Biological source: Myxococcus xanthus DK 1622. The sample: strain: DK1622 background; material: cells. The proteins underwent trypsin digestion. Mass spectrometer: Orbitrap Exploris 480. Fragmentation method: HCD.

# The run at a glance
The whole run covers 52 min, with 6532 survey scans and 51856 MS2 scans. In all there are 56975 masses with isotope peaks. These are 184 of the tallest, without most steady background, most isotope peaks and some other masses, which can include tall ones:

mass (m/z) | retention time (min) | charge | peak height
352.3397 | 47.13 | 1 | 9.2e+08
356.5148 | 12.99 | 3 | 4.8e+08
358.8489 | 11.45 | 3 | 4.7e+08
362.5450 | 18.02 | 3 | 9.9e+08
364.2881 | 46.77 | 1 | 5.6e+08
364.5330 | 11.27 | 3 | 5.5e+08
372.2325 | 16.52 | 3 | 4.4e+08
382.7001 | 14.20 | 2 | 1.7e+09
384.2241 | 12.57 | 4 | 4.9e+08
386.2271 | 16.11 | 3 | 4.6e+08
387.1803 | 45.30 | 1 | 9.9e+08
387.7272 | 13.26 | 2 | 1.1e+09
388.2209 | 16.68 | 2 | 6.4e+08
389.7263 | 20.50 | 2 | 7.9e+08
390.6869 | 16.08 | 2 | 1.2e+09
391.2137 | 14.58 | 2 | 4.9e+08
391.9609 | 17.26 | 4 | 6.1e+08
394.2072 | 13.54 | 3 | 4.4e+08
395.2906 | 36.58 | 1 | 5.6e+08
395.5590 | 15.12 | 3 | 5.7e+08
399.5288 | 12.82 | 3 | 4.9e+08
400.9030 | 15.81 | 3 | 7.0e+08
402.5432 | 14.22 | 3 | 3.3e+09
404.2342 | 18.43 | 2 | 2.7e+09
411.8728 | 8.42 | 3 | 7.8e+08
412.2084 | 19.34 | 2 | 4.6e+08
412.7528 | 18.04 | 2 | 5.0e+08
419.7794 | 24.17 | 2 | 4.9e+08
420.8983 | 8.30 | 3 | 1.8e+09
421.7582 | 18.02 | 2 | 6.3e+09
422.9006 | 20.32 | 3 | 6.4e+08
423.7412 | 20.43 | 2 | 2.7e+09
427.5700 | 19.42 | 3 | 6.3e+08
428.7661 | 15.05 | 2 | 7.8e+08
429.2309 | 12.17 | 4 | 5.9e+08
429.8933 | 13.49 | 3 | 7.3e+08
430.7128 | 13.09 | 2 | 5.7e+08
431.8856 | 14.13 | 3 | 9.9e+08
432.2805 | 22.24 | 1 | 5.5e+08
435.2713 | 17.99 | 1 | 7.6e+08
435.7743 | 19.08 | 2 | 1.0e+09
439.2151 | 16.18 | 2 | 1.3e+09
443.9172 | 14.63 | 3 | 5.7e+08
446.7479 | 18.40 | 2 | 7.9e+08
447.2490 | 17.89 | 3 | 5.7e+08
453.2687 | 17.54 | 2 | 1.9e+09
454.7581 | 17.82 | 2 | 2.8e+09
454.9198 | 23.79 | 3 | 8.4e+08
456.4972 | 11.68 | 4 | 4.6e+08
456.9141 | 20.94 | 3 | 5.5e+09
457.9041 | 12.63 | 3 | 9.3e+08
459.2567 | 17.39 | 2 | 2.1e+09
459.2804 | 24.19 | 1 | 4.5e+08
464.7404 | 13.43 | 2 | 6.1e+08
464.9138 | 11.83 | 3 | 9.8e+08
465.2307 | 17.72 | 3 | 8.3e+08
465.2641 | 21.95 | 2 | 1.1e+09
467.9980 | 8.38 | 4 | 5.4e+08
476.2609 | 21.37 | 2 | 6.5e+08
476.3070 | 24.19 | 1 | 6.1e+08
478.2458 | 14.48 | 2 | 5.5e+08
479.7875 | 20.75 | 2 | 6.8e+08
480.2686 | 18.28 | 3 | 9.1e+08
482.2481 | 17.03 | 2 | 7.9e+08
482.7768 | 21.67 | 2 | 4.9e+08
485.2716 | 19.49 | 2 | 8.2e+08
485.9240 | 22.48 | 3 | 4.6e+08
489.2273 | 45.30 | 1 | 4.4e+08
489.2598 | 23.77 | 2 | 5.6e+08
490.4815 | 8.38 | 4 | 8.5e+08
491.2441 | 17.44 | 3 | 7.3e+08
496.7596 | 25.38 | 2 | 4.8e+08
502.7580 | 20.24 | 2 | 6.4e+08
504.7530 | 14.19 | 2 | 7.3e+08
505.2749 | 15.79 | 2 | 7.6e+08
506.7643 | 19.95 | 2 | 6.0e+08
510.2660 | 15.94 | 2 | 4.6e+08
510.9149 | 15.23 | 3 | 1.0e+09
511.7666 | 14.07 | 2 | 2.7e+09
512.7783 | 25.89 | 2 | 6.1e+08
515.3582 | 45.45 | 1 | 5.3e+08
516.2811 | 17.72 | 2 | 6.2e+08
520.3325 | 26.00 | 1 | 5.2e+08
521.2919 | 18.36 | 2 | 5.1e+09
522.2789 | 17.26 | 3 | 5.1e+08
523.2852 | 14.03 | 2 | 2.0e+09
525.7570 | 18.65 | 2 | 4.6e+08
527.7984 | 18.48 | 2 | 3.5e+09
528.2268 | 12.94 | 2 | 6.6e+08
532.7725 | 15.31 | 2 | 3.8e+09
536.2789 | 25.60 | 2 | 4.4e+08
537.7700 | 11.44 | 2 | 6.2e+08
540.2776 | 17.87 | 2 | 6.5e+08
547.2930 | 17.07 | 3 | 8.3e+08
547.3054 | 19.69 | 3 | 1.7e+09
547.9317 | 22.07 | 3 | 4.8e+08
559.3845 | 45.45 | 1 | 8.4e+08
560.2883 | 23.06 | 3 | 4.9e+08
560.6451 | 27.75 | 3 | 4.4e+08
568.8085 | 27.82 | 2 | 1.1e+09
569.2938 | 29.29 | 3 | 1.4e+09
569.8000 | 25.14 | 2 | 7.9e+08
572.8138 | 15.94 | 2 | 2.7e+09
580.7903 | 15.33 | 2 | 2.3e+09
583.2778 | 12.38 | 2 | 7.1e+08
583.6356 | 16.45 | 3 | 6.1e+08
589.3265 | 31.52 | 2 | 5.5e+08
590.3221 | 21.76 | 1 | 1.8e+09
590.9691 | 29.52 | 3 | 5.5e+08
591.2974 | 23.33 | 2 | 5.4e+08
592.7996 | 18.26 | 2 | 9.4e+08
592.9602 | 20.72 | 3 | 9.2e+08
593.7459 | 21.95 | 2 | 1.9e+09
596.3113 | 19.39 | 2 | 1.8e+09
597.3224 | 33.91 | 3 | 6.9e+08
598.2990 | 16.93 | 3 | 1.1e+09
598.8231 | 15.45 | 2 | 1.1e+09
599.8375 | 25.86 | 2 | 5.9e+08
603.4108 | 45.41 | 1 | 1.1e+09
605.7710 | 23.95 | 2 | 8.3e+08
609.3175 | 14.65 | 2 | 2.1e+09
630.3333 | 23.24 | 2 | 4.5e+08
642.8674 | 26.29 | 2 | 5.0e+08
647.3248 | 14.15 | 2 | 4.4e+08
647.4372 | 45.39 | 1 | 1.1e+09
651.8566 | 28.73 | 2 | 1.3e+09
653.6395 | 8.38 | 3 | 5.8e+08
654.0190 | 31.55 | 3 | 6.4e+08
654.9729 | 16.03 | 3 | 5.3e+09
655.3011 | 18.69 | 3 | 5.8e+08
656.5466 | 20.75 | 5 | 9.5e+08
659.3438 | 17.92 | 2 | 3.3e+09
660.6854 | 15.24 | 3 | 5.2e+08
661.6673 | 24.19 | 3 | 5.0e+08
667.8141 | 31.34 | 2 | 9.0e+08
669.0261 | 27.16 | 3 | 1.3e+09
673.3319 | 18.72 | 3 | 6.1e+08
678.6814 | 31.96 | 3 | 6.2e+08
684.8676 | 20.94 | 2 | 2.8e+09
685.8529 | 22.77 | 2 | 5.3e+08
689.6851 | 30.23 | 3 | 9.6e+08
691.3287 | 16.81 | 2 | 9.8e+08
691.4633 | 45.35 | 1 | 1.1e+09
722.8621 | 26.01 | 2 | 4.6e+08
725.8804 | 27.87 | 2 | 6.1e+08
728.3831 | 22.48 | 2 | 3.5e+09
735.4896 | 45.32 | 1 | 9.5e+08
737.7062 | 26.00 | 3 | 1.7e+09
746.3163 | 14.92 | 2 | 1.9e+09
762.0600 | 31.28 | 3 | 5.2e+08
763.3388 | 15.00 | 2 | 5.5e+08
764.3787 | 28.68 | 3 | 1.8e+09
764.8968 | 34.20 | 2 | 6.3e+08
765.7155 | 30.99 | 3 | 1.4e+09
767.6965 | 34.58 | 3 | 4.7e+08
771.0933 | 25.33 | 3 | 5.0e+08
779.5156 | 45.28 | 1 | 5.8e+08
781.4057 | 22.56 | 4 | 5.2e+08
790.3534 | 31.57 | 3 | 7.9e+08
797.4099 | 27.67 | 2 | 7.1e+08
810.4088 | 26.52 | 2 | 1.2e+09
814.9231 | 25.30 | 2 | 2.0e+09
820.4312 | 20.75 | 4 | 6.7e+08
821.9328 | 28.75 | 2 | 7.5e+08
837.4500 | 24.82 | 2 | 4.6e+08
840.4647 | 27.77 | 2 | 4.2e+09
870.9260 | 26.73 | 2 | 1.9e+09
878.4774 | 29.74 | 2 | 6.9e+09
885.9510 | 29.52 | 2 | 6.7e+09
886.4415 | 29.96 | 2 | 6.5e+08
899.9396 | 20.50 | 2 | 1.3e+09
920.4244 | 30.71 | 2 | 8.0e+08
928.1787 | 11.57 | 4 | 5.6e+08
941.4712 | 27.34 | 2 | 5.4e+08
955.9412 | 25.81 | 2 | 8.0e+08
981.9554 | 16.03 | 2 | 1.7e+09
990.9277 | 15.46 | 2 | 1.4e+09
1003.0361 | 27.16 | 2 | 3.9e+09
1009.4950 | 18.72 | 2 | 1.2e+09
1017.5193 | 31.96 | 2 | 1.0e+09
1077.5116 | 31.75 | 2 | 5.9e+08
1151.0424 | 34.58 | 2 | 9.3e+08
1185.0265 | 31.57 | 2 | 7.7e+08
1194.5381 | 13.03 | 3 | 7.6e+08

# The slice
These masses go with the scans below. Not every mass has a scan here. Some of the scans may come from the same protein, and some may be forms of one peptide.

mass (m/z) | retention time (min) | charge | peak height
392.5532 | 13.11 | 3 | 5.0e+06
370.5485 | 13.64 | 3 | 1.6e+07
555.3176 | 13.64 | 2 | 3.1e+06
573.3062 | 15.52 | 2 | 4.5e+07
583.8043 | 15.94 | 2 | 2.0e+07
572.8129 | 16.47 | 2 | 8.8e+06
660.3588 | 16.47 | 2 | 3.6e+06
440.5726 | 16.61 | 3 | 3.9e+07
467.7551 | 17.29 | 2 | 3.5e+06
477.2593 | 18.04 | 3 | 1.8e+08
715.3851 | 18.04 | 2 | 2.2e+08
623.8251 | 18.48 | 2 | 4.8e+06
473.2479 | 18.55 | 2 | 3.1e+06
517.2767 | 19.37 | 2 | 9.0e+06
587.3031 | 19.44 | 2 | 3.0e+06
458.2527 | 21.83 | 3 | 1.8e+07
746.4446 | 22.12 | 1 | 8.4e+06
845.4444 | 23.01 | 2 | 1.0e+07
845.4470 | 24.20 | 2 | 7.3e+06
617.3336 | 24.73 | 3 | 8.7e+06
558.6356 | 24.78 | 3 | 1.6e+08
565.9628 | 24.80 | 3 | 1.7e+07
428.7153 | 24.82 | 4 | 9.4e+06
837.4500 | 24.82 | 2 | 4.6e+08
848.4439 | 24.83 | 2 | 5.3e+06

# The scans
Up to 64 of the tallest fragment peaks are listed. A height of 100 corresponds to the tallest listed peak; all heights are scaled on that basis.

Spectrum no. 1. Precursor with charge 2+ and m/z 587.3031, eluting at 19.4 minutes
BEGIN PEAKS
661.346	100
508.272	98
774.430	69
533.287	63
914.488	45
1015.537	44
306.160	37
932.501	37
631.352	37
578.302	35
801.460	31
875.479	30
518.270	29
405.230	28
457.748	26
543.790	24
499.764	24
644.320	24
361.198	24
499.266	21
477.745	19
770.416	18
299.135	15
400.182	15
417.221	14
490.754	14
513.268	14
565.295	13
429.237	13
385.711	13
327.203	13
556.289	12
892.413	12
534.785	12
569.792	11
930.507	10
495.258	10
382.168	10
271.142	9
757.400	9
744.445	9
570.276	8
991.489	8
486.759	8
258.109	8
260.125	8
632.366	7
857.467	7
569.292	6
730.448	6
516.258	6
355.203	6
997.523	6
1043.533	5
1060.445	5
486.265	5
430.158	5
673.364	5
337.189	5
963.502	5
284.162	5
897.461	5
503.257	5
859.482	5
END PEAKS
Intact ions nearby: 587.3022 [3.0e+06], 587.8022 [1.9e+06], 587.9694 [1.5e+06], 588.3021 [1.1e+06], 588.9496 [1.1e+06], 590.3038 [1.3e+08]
Matched peaks:
  306.160 y2 +MR
  405.230 y3 +V
  533.287 y4 +Q
  661.346 y5 +Q
  774.430 y6 +L
  857.467 y7 +T[Dehydrated]
  429.237 y7++
  914.488 y8 +G
  457.748 y8++
  1015.537 y9 +T
  508.272 y9++
  543.790 y10++ +A
  260.125 b3 +SAT
  400.182 b5 +GT[Dehydrated]
  513.268 b6 +L
  516.258 y4-NH3
  644.320 y5-NH3
  757.400 y6-NH3
  897.461 y8-NH3
  997.523 y9-H2O
  499.266 y9-H2O++
  499.764 y9-NH3++
  534.785 y10-H2O++
  299.135 b4-H2O
  382.168 b5-H2O
  495.258 b6-H2O
  578.302 precursor-H2O++
Possible sequences:
  SATGT[Dehydrated]LQQVMR 80%
  none of these 20%
Source protein: Uncharacterized protein (MXAN_2454, Q1D9J9), if the peptide is right

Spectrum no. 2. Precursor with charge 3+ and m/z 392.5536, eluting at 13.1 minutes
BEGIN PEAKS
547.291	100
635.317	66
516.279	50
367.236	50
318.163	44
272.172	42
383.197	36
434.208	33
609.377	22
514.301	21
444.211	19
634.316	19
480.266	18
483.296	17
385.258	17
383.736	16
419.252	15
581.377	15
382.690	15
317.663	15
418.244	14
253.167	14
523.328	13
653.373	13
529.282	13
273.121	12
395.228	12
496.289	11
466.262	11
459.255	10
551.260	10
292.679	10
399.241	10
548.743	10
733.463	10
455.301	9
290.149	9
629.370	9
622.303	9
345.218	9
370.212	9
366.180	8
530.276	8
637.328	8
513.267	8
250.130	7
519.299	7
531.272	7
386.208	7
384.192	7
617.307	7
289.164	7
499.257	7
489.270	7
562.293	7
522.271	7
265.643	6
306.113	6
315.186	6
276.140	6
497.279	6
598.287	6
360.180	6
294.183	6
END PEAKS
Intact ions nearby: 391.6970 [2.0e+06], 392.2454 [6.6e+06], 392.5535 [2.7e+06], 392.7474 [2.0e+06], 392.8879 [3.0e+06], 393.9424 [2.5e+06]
Matched peaks:
  345.218 y3 +TKP
  459.255 y4 +N
  516.279 y5 +G
  629.370 y6 +L
  315.186 y6++
  276.140 b2 +KM[Oxidation]
  434.208 b4 +SA
  547.291 b5 +L
  499.257 y5-NH3
  250.130 y5-NH3++
  370.212 b4-CH4SO
  483.296 b5-CH4SO
  529.282 b5-H2O
  522.271 b10-NH3++
  519.299 a5
  273.121 internal-GNT
  306.113 internal-M[Oxidation]SA
  386.208 internal-LGNT
Possible sequences:
  KM[Oxidation]SALLGNTKP 99%
Source protein: Uncharacterized protein (MXAN_2454, Q1D9J9)

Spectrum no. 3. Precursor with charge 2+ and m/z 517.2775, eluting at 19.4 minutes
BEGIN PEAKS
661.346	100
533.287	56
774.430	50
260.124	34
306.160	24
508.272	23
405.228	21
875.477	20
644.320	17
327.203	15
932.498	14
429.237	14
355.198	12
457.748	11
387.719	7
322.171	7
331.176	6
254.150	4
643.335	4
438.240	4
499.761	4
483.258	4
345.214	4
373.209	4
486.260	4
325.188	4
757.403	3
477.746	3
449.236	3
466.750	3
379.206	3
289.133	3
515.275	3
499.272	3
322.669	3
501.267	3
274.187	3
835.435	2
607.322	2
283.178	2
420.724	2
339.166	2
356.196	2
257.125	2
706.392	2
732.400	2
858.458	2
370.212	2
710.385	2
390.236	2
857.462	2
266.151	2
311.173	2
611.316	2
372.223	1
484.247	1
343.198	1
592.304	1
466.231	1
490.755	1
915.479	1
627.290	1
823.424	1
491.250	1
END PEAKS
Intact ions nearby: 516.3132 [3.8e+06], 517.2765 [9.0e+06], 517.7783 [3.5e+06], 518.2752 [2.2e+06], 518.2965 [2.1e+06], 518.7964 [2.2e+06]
Matched peaks:
  306.160 y2 +MR
  405.228 y3 +V
  533.287 y4 +Q
  661.346 y5 +Q
  331.176 y5++
  774.430 y6 +L
  387.719 y6++
  875.477 y7 +T
  438.240 y7++
  932.498 y8 +G
  466.750 y8++
  260.124 b3 +TGT
  373.209 b4 +L
  501.267 b5 +Q
  289.133 y2-NH3
  515.275 y4-H2O
  644.320 y5-NH3
  757.403 y6-NH3
  379.206 y6-NH3++
  857.462 y7-H2O
  858.458 y7-NH3
  429.237 y7-H2O++
  915.479 y8-NH3
  457.748 y8-H2O++
  355.198 b4-H2O
  483.258 b5-H2O
  611.316 b6-H2O
  710.385 b7-H2O
  345.214 a4
  508.272 precursor-H2O++
  257.125 internal-QQ
  325.188 internal-TLQ-H2O
  343.198 internal-TLQ
Possible sequences:
  TGTLQQVMR 99%
Source protein: Uncharacterized protein (MXAN_2454, Q1D9J9)

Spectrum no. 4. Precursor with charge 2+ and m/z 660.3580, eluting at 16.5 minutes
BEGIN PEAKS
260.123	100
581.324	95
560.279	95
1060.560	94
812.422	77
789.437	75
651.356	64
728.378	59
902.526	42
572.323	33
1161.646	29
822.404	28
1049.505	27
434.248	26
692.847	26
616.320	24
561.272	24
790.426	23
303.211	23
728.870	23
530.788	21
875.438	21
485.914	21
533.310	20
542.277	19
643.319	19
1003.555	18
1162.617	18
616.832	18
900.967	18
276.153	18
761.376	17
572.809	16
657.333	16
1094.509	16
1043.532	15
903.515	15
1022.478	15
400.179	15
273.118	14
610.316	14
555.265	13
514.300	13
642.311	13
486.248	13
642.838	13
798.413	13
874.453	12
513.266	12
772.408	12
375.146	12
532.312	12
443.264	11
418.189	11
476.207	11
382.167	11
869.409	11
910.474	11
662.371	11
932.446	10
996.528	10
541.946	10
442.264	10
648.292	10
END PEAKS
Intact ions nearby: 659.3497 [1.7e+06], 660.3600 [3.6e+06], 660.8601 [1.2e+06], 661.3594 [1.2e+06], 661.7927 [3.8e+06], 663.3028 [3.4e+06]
Compared with scan 3, this peptide measures about 286.16 Da heavier. Moved by the same mass, divided by the ion's charge: that scan's y6++ to 530.788 (y9++ here), y7 to 1161.646 (y10 here), y7++ to 581.324 (y10++ here).
Matched peaks:
  303.211 y2 +RK
  434.248 y3 +M
  533.310 y4 +V
  789.437 y6 +QQ
  902.526 y7 +L
  1003.555 y8 +T
  530.788 y9++ +G
  1161.646 y10 +T
  581.324 y10++
  616.832 y11++ +A
  260.123 b3 +SAT
  418.189 b5 +GT
  772.408 y6-NH3
  572.323 y10-H2O++
  572.809 y10-NH3++
  400.179 b5-H2O
  513.266 b6-H2O
  642.311 b7-NH3
  651.356 precursor-H2O++
Possible sequences:
  SATGTLQQVMRK 99%
Source protein: Uncharacterized protein (MXAN_2454, Q1D9J9)

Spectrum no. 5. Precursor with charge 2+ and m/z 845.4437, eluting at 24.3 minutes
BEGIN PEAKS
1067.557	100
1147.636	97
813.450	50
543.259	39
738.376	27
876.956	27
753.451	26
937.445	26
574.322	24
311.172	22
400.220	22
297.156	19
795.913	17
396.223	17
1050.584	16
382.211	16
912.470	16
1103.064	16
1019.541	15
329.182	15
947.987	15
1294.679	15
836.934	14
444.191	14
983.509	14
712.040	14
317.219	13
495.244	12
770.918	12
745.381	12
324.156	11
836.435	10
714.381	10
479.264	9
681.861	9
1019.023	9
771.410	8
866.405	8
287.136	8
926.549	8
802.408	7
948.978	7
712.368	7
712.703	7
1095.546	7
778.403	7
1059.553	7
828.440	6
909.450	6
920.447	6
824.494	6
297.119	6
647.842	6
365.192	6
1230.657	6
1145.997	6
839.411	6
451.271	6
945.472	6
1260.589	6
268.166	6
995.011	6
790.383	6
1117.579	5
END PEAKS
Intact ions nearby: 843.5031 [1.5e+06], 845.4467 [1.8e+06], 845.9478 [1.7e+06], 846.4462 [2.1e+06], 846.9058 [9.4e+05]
Matched peaks:
  317.219 y3 +VAK
  753.451 y7
  824.494 y8 +A
  1050.584 y10 +PE
  1147.636 y11 +P
  574.322 y11++
  1294.679 y12 +M[Oxidation]
  647.842 y12++
  795.913 y15++ +PAQ
  268.166 b3 +VPA
  396.223 b4 +Q
  543.259 b5 +M[Oxidation]
  866.405 b8 +PPE
  937.445 b9 +A
  1260.589 b12 +PPE
  738.376 y14-H2O++
  479.264 b5-CH4SO
  802.408 b8-CH4SO
  1067.557 b11-CH4SO
  909.450 a9
  813.450 precursor-CH4SO++
  836.435 precursor-H2O++
  836.934 precursor-NH3++
  297.156 internal-PAQ
  324.156 internal-PPE
  444.191 internal-PAQM[Oxidation]
Possible sequences:
  VPAQM[Oxidation]PPEAPPELVAK 99%
Source protein: Uncharacterized protein (MXAN_2454, Q1D9J9)

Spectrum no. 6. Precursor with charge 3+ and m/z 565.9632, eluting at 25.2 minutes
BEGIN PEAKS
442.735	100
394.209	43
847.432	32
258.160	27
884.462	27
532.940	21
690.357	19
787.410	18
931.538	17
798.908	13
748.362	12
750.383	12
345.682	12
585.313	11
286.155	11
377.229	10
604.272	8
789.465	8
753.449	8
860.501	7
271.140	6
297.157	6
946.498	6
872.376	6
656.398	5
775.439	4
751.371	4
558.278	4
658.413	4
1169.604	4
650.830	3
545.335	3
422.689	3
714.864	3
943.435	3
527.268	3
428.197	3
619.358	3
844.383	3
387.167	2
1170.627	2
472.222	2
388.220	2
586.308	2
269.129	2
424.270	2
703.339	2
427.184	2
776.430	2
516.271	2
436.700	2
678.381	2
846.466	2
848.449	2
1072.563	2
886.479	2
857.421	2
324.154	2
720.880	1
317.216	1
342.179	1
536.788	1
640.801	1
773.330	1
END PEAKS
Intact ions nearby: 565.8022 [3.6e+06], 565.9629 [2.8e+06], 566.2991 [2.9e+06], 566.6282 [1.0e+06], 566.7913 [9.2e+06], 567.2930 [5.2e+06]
Matched peaks:
  317.216 y3 +VAK
  678.381 y6 +PE[Cation:Na]L
  775.439 y7 +P
  388.220 y7++
  846.466 y8 +A
  1072.563 y10 +PE
  536.788 y10++
  1169.604 y11 +P
  585.313 y11++
  650.830 y12++ +M
  714.864 y13++ +Q
  750.383 y14++ +A
  798.908 y15++ +P
  532.940 y15+++
  527.268 b5
Possible sequences:
  VPAQMPPEAPPELVAK and a sodium ion in place of a proton (+21.982 Da), position not fixed by the fragments 40%
  none of these 60%
Source protein: Uncharacterized protein (MXAN_2454, Q1D9J9), if the peptide is right

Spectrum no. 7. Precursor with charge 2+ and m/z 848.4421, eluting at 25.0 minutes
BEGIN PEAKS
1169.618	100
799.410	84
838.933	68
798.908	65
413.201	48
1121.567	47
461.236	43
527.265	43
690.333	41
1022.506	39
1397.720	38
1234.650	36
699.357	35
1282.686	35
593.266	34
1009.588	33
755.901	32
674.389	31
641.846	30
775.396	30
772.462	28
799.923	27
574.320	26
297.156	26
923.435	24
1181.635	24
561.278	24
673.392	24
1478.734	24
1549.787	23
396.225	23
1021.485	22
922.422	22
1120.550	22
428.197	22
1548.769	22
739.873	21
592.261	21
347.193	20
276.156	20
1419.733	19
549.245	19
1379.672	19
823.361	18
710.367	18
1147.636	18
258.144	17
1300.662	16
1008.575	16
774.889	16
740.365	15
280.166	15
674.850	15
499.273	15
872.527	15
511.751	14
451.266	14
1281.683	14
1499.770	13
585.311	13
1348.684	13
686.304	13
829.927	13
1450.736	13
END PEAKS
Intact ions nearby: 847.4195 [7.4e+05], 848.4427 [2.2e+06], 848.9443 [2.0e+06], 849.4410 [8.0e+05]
Matched peaks:
  1169.618 y11
  585.311 y11++
  1300.662 y12 +M
  1499.770 y14 +AQ
  798.908 y15++ +P
  396.225 b4
  527.265 b5 +M
  1379.672 b13
  1478.734 b14 +V
  1549.787 b15 +A
  499.273 a5
  1450.736 a14
  799.410 y15++ iso1
Possible sequences:
  VPAQMPPEAPPELVAK with a sodium ion in place of a proton (+21.982 Da); the site is not settled 40%
  none of these 60%
Source protein: Uncharacterized protein (MXAN_2454, Q1D9J9), if the peptide is right

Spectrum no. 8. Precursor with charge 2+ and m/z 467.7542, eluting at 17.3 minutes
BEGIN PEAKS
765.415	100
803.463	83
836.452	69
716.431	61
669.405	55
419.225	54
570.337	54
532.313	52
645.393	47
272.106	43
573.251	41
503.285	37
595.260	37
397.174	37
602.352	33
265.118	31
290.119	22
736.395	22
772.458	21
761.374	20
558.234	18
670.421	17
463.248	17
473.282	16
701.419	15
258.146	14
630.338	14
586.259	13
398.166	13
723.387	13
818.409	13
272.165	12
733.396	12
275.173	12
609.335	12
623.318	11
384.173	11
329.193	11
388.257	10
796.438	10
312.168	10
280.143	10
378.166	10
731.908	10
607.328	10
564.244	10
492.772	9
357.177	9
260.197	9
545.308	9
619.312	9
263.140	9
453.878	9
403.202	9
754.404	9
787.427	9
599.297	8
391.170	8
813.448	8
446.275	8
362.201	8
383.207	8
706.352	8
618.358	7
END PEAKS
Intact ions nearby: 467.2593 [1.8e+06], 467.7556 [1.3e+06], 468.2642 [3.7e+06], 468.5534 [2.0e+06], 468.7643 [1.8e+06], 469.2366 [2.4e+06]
Matched peaks:
  362.201 y3 +NTK
  419.225 y4 +G
  532.313 y5 +L
  645.393 y6 +L
  716.431 y7 +A
  803.463 y8 +S
  290.119 b3 +MSA
  403.202 b4 +L
  258.146 y5-NH3++
  272.106 b3-H2O
Possible sequences:
  MSALLGNTK 99%
Source protein: Uncharacterized protein (MXAN_2454, Q1D9J9)

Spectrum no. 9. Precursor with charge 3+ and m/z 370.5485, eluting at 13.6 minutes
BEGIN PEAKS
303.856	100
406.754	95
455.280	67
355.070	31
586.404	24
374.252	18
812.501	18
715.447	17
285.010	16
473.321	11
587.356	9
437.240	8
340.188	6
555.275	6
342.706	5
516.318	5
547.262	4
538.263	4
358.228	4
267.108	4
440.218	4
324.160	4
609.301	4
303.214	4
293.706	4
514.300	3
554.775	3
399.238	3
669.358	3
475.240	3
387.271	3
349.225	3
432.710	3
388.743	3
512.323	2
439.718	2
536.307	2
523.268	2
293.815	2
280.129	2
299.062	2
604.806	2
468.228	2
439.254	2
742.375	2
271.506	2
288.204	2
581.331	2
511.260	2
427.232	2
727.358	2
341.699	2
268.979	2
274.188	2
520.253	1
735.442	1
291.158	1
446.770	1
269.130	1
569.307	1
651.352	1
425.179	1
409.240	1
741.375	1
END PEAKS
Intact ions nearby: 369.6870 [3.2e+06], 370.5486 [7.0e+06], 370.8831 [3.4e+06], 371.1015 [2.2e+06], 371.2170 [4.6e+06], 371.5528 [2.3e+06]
Matched peaks:
  303.214 y2 +KR
  374.252 y3 +A
  473.321 y4 +V
  586.404 y5 +L
  293.706 y5++
  715.447 y6 +E
  358.228 y6++
  812.501 y7 +P
  406.754 y7++
  271.506 y7+++
  455.280 y8++ +P
  303.856 y8+++
  349.225 y6-H2O++
  446.770 y8-NH3++
  280.129 b3-H2O
  340.188 internal-PEL
  437.240 internal-PPEL
  439.254 internal-PELV
  536.307 internal-PPELV
Possible sequences:
  EAPPELVAKR 99%
Source protein: Uncharacterized protein (MXAN_2454, Q1D9J9)

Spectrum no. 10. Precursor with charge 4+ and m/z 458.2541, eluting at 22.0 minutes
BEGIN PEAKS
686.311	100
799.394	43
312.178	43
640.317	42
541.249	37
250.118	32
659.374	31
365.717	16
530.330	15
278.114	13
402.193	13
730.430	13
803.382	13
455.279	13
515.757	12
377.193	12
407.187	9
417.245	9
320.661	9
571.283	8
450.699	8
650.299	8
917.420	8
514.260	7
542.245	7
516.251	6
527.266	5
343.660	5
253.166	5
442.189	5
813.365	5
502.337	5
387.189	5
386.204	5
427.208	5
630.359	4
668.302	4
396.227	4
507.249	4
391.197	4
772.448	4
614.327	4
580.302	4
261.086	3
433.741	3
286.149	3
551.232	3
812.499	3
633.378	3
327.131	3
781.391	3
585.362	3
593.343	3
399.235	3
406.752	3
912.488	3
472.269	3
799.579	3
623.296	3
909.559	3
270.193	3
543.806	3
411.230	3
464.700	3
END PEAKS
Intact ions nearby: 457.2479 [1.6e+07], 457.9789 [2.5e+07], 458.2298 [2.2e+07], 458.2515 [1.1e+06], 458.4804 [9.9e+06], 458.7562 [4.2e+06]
Compared with scan 9, the neutral mass is about 720.36 Da heavier. Shared peaks include scan 9's y7, y7++ and y8++.
Matched peaks:
  812.499 y7
  406.752 y7++
  909.559 y8 +P
  455.279 y8++
  396.227 b4
  527.266 b5 +M
Possible sequences:
  VPAQMPPEAPPELVAKR 90%
Source protein: Uncharacterized protein (MXAN_2454, Q1D9J9)
Looks chimeric with: LREDGDLLNYVNDHR (4+), giving b2 270.193, y2 312.178, b3 399.235, y3 427.208, b4 514.260, y4 541.249, b5 571.283, y5 640.317, b6 686.311, b7 799.394, y6 803.382, y7 917.420

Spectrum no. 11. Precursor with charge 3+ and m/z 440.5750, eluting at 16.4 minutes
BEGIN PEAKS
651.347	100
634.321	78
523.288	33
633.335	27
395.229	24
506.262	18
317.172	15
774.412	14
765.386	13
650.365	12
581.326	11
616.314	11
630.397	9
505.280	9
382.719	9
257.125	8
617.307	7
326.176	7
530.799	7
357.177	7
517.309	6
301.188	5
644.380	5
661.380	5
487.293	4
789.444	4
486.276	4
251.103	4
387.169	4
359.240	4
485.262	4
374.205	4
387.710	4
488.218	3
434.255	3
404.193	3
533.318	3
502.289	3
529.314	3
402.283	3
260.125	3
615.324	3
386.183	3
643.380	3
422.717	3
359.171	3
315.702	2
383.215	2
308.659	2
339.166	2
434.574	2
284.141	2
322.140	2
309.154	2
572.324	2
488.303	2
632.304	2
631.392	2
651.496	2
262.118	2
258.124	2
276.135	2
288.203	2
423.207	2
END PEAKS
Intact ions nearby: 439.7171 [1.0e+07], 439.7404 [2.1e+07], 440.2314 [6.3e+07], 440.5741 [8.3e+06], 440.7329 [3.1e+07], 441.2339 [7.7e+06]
The same neutral mass as scan 4, in a different charge state and at about the same time. Shared peaks include that scan's b3, y3, y4, y6, y9++ and y10++.
Matched peaks:
  434.255 y3 +MRK
  533.318 y4 +V
  661.380 y5 +Q
  789.444 y6 +Q
  395.229 y6++
  502.289 y8++ +TL
  530.799 y9++ +G
  581.326 y10++ +T
  260.125 b3 +SAT
  572.324 y10-H2O++
  434.574 precursor-H2O+++
Possible sequences:
  SATGTLQQVMRK 90%
Source protein: Uncharacterized protein (MXAN_2454, Q1D9J9)

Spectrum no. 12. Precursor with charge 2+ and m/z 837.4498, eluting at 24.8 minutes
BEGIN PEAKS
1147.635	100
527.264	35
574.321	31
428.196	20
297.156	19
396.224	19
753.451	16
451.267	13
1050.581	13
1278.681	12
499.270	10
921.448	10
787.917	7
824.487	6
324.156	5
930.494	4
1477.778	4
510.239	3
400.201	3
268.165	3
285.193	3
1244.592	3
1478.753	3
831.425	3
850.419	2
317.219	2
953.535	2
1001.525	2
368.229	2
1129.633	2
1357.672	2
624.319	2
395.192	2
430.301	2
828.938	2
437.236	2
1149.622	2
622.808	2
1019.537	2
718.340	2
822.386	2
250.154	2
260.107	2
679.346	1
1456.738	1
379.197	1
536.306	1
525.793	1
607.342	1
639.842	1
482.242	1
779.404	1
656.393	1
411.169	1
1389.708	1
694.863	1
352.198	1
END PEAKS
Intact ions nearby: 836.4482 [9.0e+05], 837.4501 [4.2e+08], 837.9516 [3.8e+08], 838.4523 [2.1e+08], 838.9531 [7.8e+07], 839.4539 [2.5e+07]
Compared with scan 5, the neutral mass is about 15.99 Da lighter. Recurring here: that scan's b3, b4, y3, y7, y8, y10, y11 and y11++. Shifted by that mass: that scan's b5 to 527.264, b8 to 850.419, b9 to 921.448, b12 to 1244.592, y12 to 1278.681.
Matched peaks:
  317.219 y3 +VAK
  430.301 y4 +L
  656.393 y6 +PE
  753.451 y7 +P
  824.487 y8 +A
  953.535 y9 +E
  1050.581 y10 +P
  525.793 y10++
  1147.635 y11 +P
  574.321 y11++
  1278.681 y12 +M
  639.842 y12++
  1477.778 y14 +AQ
  787.917 y15++ +P
  268.165 b3 +VPA
  396.224 b4 +Q
  527.264 b5 +M
  624.319 b6 +P
  850.419 b8 +PE
  921.448 b9 +A
  1244.592 b12 +PPE
  1357.672 b13 +L
  1456.738 b14 +V
  1129.633 y11-H2O
  1389.708 y13-NH3
  694.863 y13-H2O++
  779.404 y15-NH3++
  250.154 b3-H2O
  379.197 b4-NH3
  510.239 b5-NH3
  368.229 a4
  499.270 a5
  828.938 precursor-NH3++
  260.107 internal-QM
  297.156 internal-PAQ
  324.156 internal-PPE
  395.192 internal-PPEA
  428.196 internal-PAQM
  437.236 internal-PPEL
  536.306 internal-PPELV
  607.342 internal-PPELVA
Possible sequences:
  VPAQMPPEAPPELVAK 99%
Source protein: Uncharacterized protein (MXAN_2454, Q1D9J9)

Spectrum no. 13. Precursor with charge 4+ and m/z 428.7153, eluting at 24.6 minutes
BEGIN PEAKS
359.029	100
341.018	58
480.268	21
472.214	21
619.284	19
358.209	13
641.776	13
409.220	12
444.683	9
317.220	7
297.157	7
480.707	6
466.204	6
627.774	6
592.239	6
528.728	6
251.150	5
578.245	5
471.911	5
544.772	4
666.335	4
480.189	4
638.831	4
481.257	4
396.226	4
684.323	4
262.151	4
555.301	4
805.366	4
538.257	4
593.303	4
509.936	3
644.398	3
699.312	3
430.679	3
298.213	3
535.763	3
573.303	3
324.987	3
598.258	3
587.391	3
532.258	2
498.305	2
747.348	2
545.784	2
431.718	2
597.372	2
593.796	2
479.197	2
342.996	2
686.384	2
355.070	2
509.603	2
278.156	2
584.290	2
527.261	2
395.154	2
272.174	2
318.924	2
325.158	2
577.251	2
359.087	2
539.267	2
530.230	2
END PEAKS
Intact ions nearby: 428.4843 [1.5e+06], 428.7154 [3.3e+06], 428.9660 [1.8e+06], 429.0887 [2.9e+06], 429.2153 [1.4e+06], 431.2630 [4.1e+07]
Matched peaks: none made
Possible sequences: unidentified

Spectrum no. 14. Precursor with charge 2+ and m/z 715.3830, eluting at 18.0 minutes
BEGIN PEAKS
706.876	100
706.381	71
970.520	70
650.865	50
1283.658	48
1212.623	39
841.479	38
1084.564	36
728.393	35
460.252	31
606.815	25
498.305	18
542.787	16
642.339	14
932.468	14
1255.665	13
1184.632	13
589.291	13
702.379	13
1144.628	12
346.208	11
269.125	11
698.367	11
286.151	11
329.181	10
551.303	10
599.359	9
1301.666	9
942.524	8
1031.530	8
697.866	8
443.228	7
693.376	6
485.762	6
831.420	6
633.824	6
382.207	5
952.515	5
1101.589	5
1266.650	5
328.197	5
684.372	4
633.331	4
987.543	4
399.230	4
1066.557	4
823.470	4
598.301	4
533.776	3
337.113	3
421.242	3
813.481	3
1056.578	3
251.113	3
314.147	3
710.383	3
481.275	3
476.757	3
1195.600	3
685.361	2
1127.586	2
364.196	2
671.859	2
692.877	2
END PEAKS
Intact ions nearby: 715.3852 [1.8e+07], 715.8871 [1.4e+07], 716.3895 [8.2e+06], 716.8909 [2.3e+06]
Matched peaks:
  346.208 y3 +QAK
  460.252 y4 +N
  589.291 y5 +E
  702.379 y6 +L
  831.420 y7 +E
  932.468 y8 +T
  1031.530 y9 +V
  1144.628 y10 +L
  650.865 y11++ +R
  286.151 b2 +ER
  498.305 b4 +LV
  728.393 b6 +TE
  841.479 b7 +L
  421.242 b7++
  970.520 b8 +E
  485.762 b8++
  1084.564 b9 +N
  542.787 b9++
  1212.623 b10 +Q
  606.815 b10++
  1283.658 b11 +A
  642.339 b11++
  328.197 y3-H2O
  329.181 y3-NH3
  443.228 y4-NH3
  684.372 y6-H2O
  1127.586 y10-NH3
  269.125 b2-NH3
  382.207 b3-NH3
  481.275 b4-NH3
  710.383 b6-H2O
  823.470 b7-H2O
  952.515 b8-H2O
  476.757 b8-H2O++
  1066.557 b9-H2O
  533.776 b9-H2O++
  1195.600 b10-NH3
  598.301 b10-NH3++
  633.331 b11-H2O++
  633.824 b11-NH3++
  813.481 a7
  942.524 a8
  1184.632 a10
  1255.665 a11
  706.381 precursor-H2O++
  706.876 precursor-NH3++
  314.147 internal-NQA
Possible sequences:
  ERLVTELENQAK 99%
Source protein: Uncharacterized protein (MXAN_2454, Q1D9J9)

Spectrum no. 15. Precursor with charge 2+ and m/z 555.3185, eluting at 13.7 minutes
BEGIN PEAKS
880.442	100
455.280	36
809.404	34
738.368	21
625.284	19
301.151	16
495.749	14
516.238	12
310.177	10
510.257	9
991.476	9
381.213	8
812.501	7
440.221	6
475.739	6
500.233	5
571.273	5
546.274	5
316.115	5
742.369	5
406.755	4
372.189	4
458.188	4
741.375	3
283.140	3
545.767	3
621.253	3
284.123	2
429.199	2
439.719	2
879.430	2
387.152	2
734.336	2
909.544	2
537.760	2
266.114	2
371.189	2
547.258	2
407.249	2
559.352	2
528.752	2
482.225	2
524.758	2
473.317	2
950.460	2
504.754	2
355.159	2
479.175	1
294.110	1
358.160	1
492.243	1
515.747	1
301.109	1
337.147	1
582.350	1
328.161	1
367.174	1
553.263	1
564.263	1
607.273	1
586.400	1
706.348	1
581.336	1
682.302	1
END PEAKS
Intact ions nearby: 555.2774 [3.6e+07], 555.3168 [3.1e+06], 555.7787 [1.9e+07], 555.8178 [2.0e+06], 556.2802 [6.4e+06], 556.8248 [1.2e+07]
Matched peaks:
  473.317 y4
  586.400 y5 +L
  812.501 y7 +PE
  406.755 y7++
  909.544 y8 +P
  455.280 y8++
Possible sequences:
  EAPPELVAKR 45%
  none of these 55%
Source protein: Uncharacterized protein (MXAN_2454, Q1D9J9), if the peptide is right

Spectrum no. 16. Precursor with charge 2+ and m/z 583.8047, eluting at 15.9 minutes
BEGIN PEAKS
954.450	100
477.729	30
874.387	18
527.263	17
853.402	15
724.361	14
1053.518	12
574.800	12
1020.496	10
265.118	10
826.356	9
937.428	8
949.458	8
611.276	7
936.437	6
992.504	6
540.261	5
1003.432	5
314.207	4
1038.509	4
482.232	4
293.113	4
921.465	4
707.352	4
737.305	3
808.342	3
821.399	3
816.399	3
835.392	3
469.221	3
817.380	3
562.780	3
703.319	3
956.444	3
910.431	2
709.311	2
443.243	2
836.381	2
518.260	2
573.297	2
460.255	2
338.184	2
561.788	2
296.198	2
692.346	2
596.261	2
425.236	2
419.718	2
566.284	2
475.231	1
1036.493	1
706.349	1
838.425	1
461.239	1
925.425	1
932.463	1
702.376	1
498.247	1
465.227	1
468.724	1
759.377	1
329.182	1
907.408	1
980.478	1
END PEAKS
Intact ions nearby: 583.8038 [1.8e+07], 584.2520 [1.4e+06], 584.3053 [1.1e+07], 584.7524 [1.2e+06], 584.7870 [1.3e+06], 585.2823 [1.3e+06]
Against scan 14, the neutral mass is about 263.16 Da lighter. Shared peaks include that scan's y4. Shifted by that mass: that scan's b8 to 707.352 (b6 here), b9 to 821.399 (b7 here), b10 to 949.458 (b8 here), b11 to 1020.496 (b9 here).
Matched peaks:
  460.255 y4
  611.276 y5 +E[Cation:Na]
  724.361 y6 +L
  853.402 y7 +E
  954.450 y8 +T
  477.729 y8++
  1053.518 y9 +V
  527.263 y9++
  314.207 b3 +LVT
  707.352 b6 +ELE[Cation:Na]
  821.399 b7 +N
  949.458 b8 +Q
  1020.496 b9 +A
  329.182 y3-NH3
  706.349 y6-H2O
  835.392 y7-H2O
  836.381 y7-NH3
  936.437 y8-H2O
  937.428 y8-NH3
  468.724 y8-H2O++
  1036.493 y9-NH3
  518.260 y9-H2O++
  296.198 b3-H2O
  425.236 b4-H2O
  921.465 a8
  992.504 a9
  574.800 precursor-H2O++
  265.118 internal-LE[Cation:Na]
Possible sequences:
  LVTELENQAK + a sodium ion in place of a proton (+21.982 Da) (site open) 90%
Source protein: Uncharacterized protein (MXAN_2454, Q1D9J9)

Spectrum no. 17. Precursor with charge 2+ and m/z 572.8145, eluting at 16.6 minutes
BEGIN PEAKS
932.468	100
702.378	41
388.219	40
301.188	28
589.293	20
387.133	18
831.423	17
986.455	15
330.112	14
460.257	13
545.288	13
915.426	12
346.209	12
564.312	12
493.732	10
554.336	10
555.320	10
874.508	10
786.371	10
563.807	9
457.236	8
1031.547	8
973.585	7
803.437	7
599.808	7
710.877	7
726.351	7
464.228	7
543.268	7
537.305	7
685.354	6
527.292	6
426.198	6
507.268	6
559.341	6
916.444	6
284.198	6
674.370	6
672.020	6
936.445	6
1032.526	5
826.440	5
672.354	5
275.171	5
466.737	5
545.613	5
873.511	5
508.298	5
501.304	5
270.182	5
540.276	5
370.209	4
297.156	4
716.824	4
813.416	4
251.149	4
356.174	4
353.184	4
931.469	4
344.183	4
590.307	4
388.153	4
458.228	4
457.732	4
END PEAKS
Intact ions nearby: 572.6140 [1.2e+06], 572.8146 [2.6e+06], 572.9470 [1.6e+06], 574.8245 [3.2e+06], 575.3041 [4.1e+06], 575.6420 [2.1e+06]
Relative to scan 16, the neutral mass is about 21.98 Da lighter. Recurring here: that scan's y4. Moved by the same mass, divided by the ion's charge: that scan's y5 to 589.293, y6 to 702.378, y7 to 831.423, y8 to 932.468, y8++ to 466.737.
Matched peaks:
  346.209 y3 +QAK
  460.257 y4 +N
  589.293 y5 +E
  702.378 y6 +L
  831.423 y7 +E
  932.468 y8 +T
  466.737 y8++
  1031.547 y9 +V
  685.354 y6-NH3
  813.416 y7-H2O
  457.732 y8-H2O++
  458.228 y8-NH3++
  507.268 y9-H2O++
  563.807 precursor-H2O++
  344.183 internal-TEL
  564.312 precursor-H2O++ iso1
Possible sequences:
  LVTELENQAK 99%
Source protein: Uncharacterized protein (MXAN_2454, Q1D9J9)

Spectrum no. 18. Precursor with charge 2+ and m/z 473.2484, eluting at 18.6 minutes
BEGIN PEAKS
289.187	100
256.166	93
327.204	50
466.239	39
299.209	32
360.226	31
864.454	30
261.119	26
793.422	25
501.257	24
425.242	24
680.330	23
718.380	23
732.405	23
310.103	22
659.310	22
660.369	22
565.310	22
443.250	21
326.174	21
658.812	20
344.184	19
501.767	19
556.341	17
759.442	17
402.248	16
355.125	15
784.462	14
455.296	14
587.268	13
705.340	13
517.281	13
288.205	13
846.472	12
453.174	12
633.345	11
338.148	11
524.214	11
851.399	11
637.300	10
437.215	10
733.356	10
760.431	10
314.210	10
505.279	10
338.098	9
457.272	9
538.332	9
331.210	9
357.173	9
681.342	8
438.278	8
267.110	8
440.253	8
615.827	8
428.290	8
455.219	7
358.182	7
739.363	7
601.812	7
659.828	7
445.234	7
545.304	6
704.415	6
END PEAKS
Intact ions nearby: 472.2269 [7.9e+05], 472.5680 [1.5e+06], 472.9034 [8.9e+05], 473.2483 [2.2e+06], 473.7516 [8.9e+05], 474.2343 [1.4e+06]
Matched peaks:
  261.119 y2 +NQ
  314.210 b3 +LVT
  443.250 b4 +E
  556.341 b5 +L
  425.242 b4-H2O
  538.332 b5-H2O
Possible sequences:
  LVTELENQ 55%
  none of these 45%
Source protein: Uncharacterized protein (MXAN_2454, Q1D9J9), if the peptide is right

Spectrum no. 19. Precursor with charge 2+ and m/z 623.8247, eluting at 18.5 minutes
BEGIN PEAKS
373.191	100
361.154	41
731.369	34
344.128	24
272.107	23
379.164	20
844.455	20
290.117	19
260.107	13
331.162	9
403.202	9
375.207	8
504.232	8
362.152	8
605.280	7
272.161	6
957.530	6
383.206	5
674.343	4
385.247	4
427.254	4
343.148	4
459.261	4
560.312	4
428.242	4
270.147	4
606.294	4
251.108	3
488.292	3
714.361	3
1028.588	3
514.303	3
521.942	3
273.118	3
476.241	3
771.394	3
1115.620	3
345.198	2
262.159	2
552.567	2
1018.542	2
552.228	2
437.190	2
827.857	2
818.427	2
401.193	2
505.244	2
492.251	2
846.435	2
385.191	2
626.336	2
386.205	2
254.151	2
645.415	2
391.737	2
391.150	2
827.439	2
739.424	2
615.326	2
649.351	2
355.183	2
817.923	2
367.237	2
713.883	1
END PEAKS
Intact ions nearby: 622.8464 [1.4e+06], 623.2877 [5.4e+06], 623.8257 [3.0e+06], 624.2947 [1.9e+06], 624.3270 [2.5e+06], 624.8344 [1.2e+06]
Against scan 8, the neutral mass is about 312.14 Da heavier. Recurring here: that scan's b3 and b4. Shifted by that mass: that scan's y3 to 674.343 (y7 here), y4 to 731.369 (y8 here), y5 to 844.455 (y9 here), y6 to 957.530 (y10 here), y7 to 1028.588 (y11 here).
Matched peaks:
  331.162 y4
  459.261 y5 +K
  560.312 y6 +T
  674.343 y7 +N
  731.369 y8 +G
  844.455 y9 +L
  957.530 y10 +L
  1028.588 y11 +A
  1115.620 y12 +S
  290.117 b3 +MSA
  403.202 b4 +L
  827.439 y9-NH3
  272.107 b3-H2O
  385.191 b4-H2O
  375.207 a4
  254.151 internal-SAL-H2O
  272.161 internal-SAL
  273.118 internal-GNT
  385.247 internal-SALL
  386.205 internal-LGNT
Possible sequences:
  MSALLGNTKPGAS 99%
Source protein: Uncharacterized protein (MXAN_2454, Q1D9J9)

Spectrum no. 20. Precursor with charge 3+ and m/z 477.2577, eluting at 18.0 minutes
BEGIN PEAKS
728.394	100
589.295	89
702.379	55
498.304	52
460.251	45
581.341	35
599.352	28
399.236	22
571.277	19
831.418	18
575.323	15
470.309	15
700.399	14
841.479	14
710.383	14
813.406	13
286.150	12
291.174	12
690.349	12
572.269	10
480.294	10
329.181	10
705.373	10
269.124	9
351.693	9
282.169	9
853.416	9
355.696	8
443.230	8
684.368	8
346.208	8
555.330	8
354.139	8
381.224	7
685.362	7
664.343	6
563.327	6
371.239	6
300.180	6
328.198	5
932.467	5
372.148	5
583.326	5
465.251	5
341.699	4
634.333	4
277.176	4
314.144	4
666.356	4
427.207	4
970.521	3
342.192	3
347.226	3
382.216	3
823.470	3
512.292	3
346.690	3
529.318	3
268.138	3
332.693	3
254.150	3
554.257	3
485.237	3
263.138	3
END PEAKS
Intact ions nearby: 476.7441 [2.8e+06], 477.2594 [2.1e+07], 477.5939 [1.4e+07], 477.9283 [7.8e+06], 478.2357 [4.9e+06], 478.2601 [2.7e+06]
Same neutral mass as scan 14, in a different charge state and at about the same time. Shared peaks include that scan's b7, b8, y3, y4, y5, y6, y7 and y8.
Matched peaks:
  346.208 y3 +QAK
  460.251 y4 +N
  589.295 y5 +E
  702.379 y6 +L
  351.693 y6++
  831.418 y7 +E
  932.467 y8 +T
  286.150 b2 +ER
  399.236 b3 +L
  498.304 b4 +V
  599.352 b5 +T
  300.180 b5++
  728.394 b6 +E
  841.479 b7 +L
  970.521 b8 +E
  328.198 y3-H2O
  329.181 y3-NH3
  443.230 y4-NH3
  572.269 y5-NH3
  684.368 y6-H2O
  813.406 y7-H2O
  268.138 b2-H2O
  269.124 b2-NH3
  381.224 b3-H2O
  480.294 b4-H2O
  581.341 b5-H2O
  291.174 b5-H2O++
  710.383 b6-H2O
  355.696 b6-H2O++
  823.470 b7-H2O
  371.239 a3
  470.309 a4
  700.399 a6
  314.144 internal-NQA
  485.237 internal-LENQ
Possible sequences:
  ERLVTELENQAK 99%
Source protein: Uncharacterized protein (MXAN_2454, Q1D9J9)

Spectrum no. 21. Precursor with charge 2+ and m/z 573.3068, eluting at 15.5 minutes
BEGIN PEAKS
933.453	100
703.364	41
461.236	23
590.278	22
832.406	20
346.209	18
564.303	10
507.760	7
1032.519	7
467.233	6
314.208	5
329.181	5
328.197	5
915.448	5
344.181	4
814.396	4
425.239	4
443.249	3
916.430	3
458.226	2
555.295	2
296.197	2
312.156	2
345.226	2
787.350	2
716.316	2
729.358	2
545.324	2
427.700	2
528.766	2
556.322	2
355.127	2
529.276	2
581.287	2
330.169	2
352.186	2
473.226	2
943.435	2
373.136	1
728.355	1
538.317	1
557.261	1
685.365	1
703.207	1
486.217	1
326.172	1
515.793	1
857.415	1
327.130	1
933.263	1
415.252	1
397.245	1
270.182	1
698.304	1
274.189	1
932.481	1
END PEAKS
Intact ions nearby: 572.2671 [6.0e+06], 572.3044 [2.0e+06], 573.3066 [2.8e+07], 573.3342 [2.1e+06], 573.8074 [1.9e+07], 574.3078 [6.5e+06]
Against scan 17, the neutral mass is about 0.98 Da heavier. Recurring here: scan 17's y3. Moved by the same mass: that scan's y4 to 461.236, y5 to 590.278, y6 to 703.364, y7 to 832.406, y8 to 933.453.
Matched peaks:
  346.209 y3 +QAK
  461.236 y4 +N[Deamidated]
  590.278 y5 +E
  703.364 y6 +L
  352.186 y6++
  832.406 y7 +E
  933.453 y8 +T
  467.233 y8++
  1032.519 y9 +V
  314.208 b3 +LVT
  443.249 b4 +E
  328.197 y3-H2O
  329.181 y3-NH3
  814.396 y7-H2O
  915.448 y8-H2O
  916.430 y8-NH3
  458.226 y8-H2O++
  507.760 y9-H2O++
  296.197 b3-H2O
  425.239 b4-H2O
  564.303 precursor-H2O++
  326.172 internal-TEL-H2O
  344.181 internal-TEL
  355.127 internal-EN[Deamidated]Q-H2O
  373.136 internal-EN[Deamidated]Q
  473.226 internal-TELE
  486.217 internal-LEN[Deamidated]Q
Possible sequences:
  LVTELEN[Deamidated]QAK 99%
Source protein: Uncharacterized protein (MXAN_2454, Q1D9J9)

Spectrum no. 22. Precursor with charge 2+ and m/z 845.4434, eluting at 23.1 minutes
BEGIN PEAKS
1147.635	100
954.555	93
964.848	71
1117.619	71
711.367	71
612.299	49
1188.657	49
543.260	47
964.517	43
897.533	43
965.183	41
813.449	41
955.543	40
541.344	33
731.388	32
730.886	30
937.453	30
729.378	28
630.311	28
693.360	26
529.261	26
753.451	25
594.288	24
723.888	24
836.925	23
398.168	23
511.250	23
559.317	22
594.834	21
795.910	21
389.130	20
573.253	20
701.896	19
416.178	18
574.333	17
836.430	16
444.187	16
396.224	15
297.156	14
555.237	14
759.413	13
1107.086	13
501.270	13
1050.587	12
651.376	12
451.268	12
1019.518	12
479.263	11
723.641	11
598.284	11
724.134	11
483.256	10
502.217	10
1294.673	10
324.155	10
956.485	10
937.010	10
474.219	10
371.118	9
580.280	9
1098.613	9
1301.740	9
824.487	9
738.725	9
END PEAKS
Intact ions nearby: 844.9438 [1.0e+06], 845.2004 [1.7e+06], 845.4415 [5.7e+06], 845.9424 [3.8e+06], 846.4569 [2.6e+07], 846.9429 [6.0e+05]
Matched peaks: none made
Possible sequences: no reliable match

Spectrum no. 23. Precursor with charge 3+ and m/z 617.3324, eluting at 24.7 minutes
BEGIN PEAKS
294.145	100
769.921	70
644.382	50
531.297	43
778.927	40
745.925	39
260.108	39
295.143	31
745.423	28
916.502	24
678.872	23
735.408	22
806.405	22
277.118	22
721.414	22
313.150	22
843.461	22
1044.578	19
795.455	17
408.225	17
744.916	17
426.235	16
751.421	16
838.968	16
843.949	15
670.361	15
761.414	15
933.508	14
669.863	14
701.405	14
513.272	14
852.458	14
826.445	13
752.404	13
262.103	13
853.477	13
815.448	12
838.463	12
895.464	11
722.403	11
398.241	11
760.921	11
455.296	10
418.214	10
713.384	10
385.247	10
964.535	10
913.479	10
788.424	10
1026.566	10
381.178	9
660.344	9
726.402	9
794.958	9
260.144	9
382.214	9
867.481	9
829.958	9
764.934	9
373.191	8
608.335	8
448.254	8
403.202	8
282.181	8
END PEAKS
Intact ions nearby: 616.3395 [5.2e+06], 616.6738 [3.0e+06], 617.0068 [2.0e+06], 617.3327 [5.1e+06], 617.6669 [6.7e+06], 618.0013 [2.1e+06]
Matched peaks:
  294.145 y2 +FQ
  381.178 y3 +S
  806.405 y8
  660.344 y13++
  752.404 y15++ +AL
  260.144 b2 +KM
  418.214 b4 +SA
  531.297 b5 +L
  644.382 b6 +L
  701.405 b7 +G
  815.448 b8 +N
  408.225 b8++
  916.502 b9 +T
  1044.578 b10 +K
  678.872 b14++
  735.408 b15++ +L
  778.927 b16++ +S
  852.458 b17++ +F
  277.118 y2-NH3
  1026.566 b10-H2O
  669.863 b14-H2O++
  670.361 b14-NH3++
  726.402 b15-H2O++
  769.921 b16-H2O++
  843.461 b17-H2O++
  843.949 b17-NH3++
  313.150 internal-PGAS
  385.247 internal-SALL
  398.241 internal-LLGN
  403.202 internal-MSAL
  426.235 internal-PGASL
Possible sequences:
  KMSALLGNTKPGASLSFQ 99%
Source protein: Uncharacterized protein (MXAN_2454, Q1D9J9)

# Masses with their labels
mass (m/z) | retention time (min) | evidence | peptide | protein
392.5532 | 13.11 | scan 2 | KM[Oxidation]SALLGNTKP | Uncharacterized protein (Q1D9J9)
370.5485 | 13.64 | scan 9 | EAPPELVAKR | Uncharacterized protein (Q1D9J9)
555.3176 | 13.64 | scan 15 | EAPPELVAKR (only a guess) | Uncharacterized protein (Q1D9J9), if the peptide is right
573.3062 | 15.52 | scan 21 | LVTELEN[Deamidated]QAK | Uncharacterized protein (Q1D9J9)
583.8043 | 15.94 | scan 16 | LVTELENQAK, carrying a sodium ion in place of a proton (+21.982 Da) at an undetermined site | Uncharacterized protein (Q1D9J9)
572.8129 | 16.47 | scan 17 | LVTELENQAK | Uncharacterized protein (Q1D9J9)
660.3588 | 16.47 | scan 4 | SATGTLQQVMRK | Uncharacterized protein (Q1D9J9)
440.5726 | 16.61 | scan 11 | SATGTLQQVMRK | Uncharacterized protein (Q1D9J9)
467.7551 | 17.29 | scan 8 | MSALLGNTK | Uncharacterized protein (Q1D9J9)
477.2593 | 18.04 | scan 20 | ERLVTELENQAK | Uncharacterized protein (Q1D9J9)
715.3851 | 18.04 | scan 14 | ERLVTELENQAK | Uncharacterized protein (Q1D9J9)
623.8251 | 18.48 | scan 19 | MSALLGNTKPGAS | Uncharacterized protein (Q1D9J9)
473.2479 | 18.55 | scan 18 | LVTELENQ (uncertain) | Uncharacterized protein (Q1D9J9), if the peptide is right
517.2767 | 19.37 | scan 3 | TGTLQQVMR | Uncharacterized protein (Q1D9J9)
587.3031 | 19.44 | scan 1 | SATGT[Dehydrated]LQQVMR (uncertain) | Uncharacterized protein (Q1D9J9), if the peptide is right
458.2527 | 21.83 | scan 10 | VPAQMPPEAPPELVAKR | Uncharacterized protein (Q1D9J9)
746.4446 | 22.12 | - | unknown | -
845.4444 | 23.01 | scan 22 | unknown | -
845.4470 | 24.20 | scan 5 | VPAQM[Oxidation]PPEAPPELVAK | Uncharacterized protein (Q1D9J9)
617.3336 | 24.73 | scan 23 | KMSALLGNTKPGASLSFQ | Uncharacterized protein (Q1D9J9)
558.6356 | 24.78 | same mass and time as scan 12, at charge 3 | VPAQMPPEAPPELVAK | Uncharacterized protein (Q1D9J9)
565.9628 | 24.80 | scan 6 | VPAQMPPEAPPELVAK with a sodium ion in place of a proton (+21.982 Da); the site is not settled (only a guess) | Uncharacterized protein (Q1D9J9), if the peptide is right
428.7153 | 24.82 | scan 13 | unknown | -
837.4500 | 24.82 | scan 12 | VPAQMPPEAPPELVAK | Uncharacterized protein (Q1D9J9)
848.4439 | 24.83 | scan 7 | VPAQMPPEAPPELVAK plus a sodium ion in place of a proton (+21.982 Da), site not determined (only a guess) | Uncharacterized protein (Q1D9J9), if the peptide is right

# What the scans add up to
- Scans 2, 3, 4, 5, 8, 9, 10, 11, 12, 14, 16, 17, 19, 20, 21 and 23: 11 peptides of Uncharacterized protein (MXAN_2454, Q1D9J9). These scans cover residues 10-67 of its 193 residues. Scans 1, 6, 7, 15 and 18 may belong here too.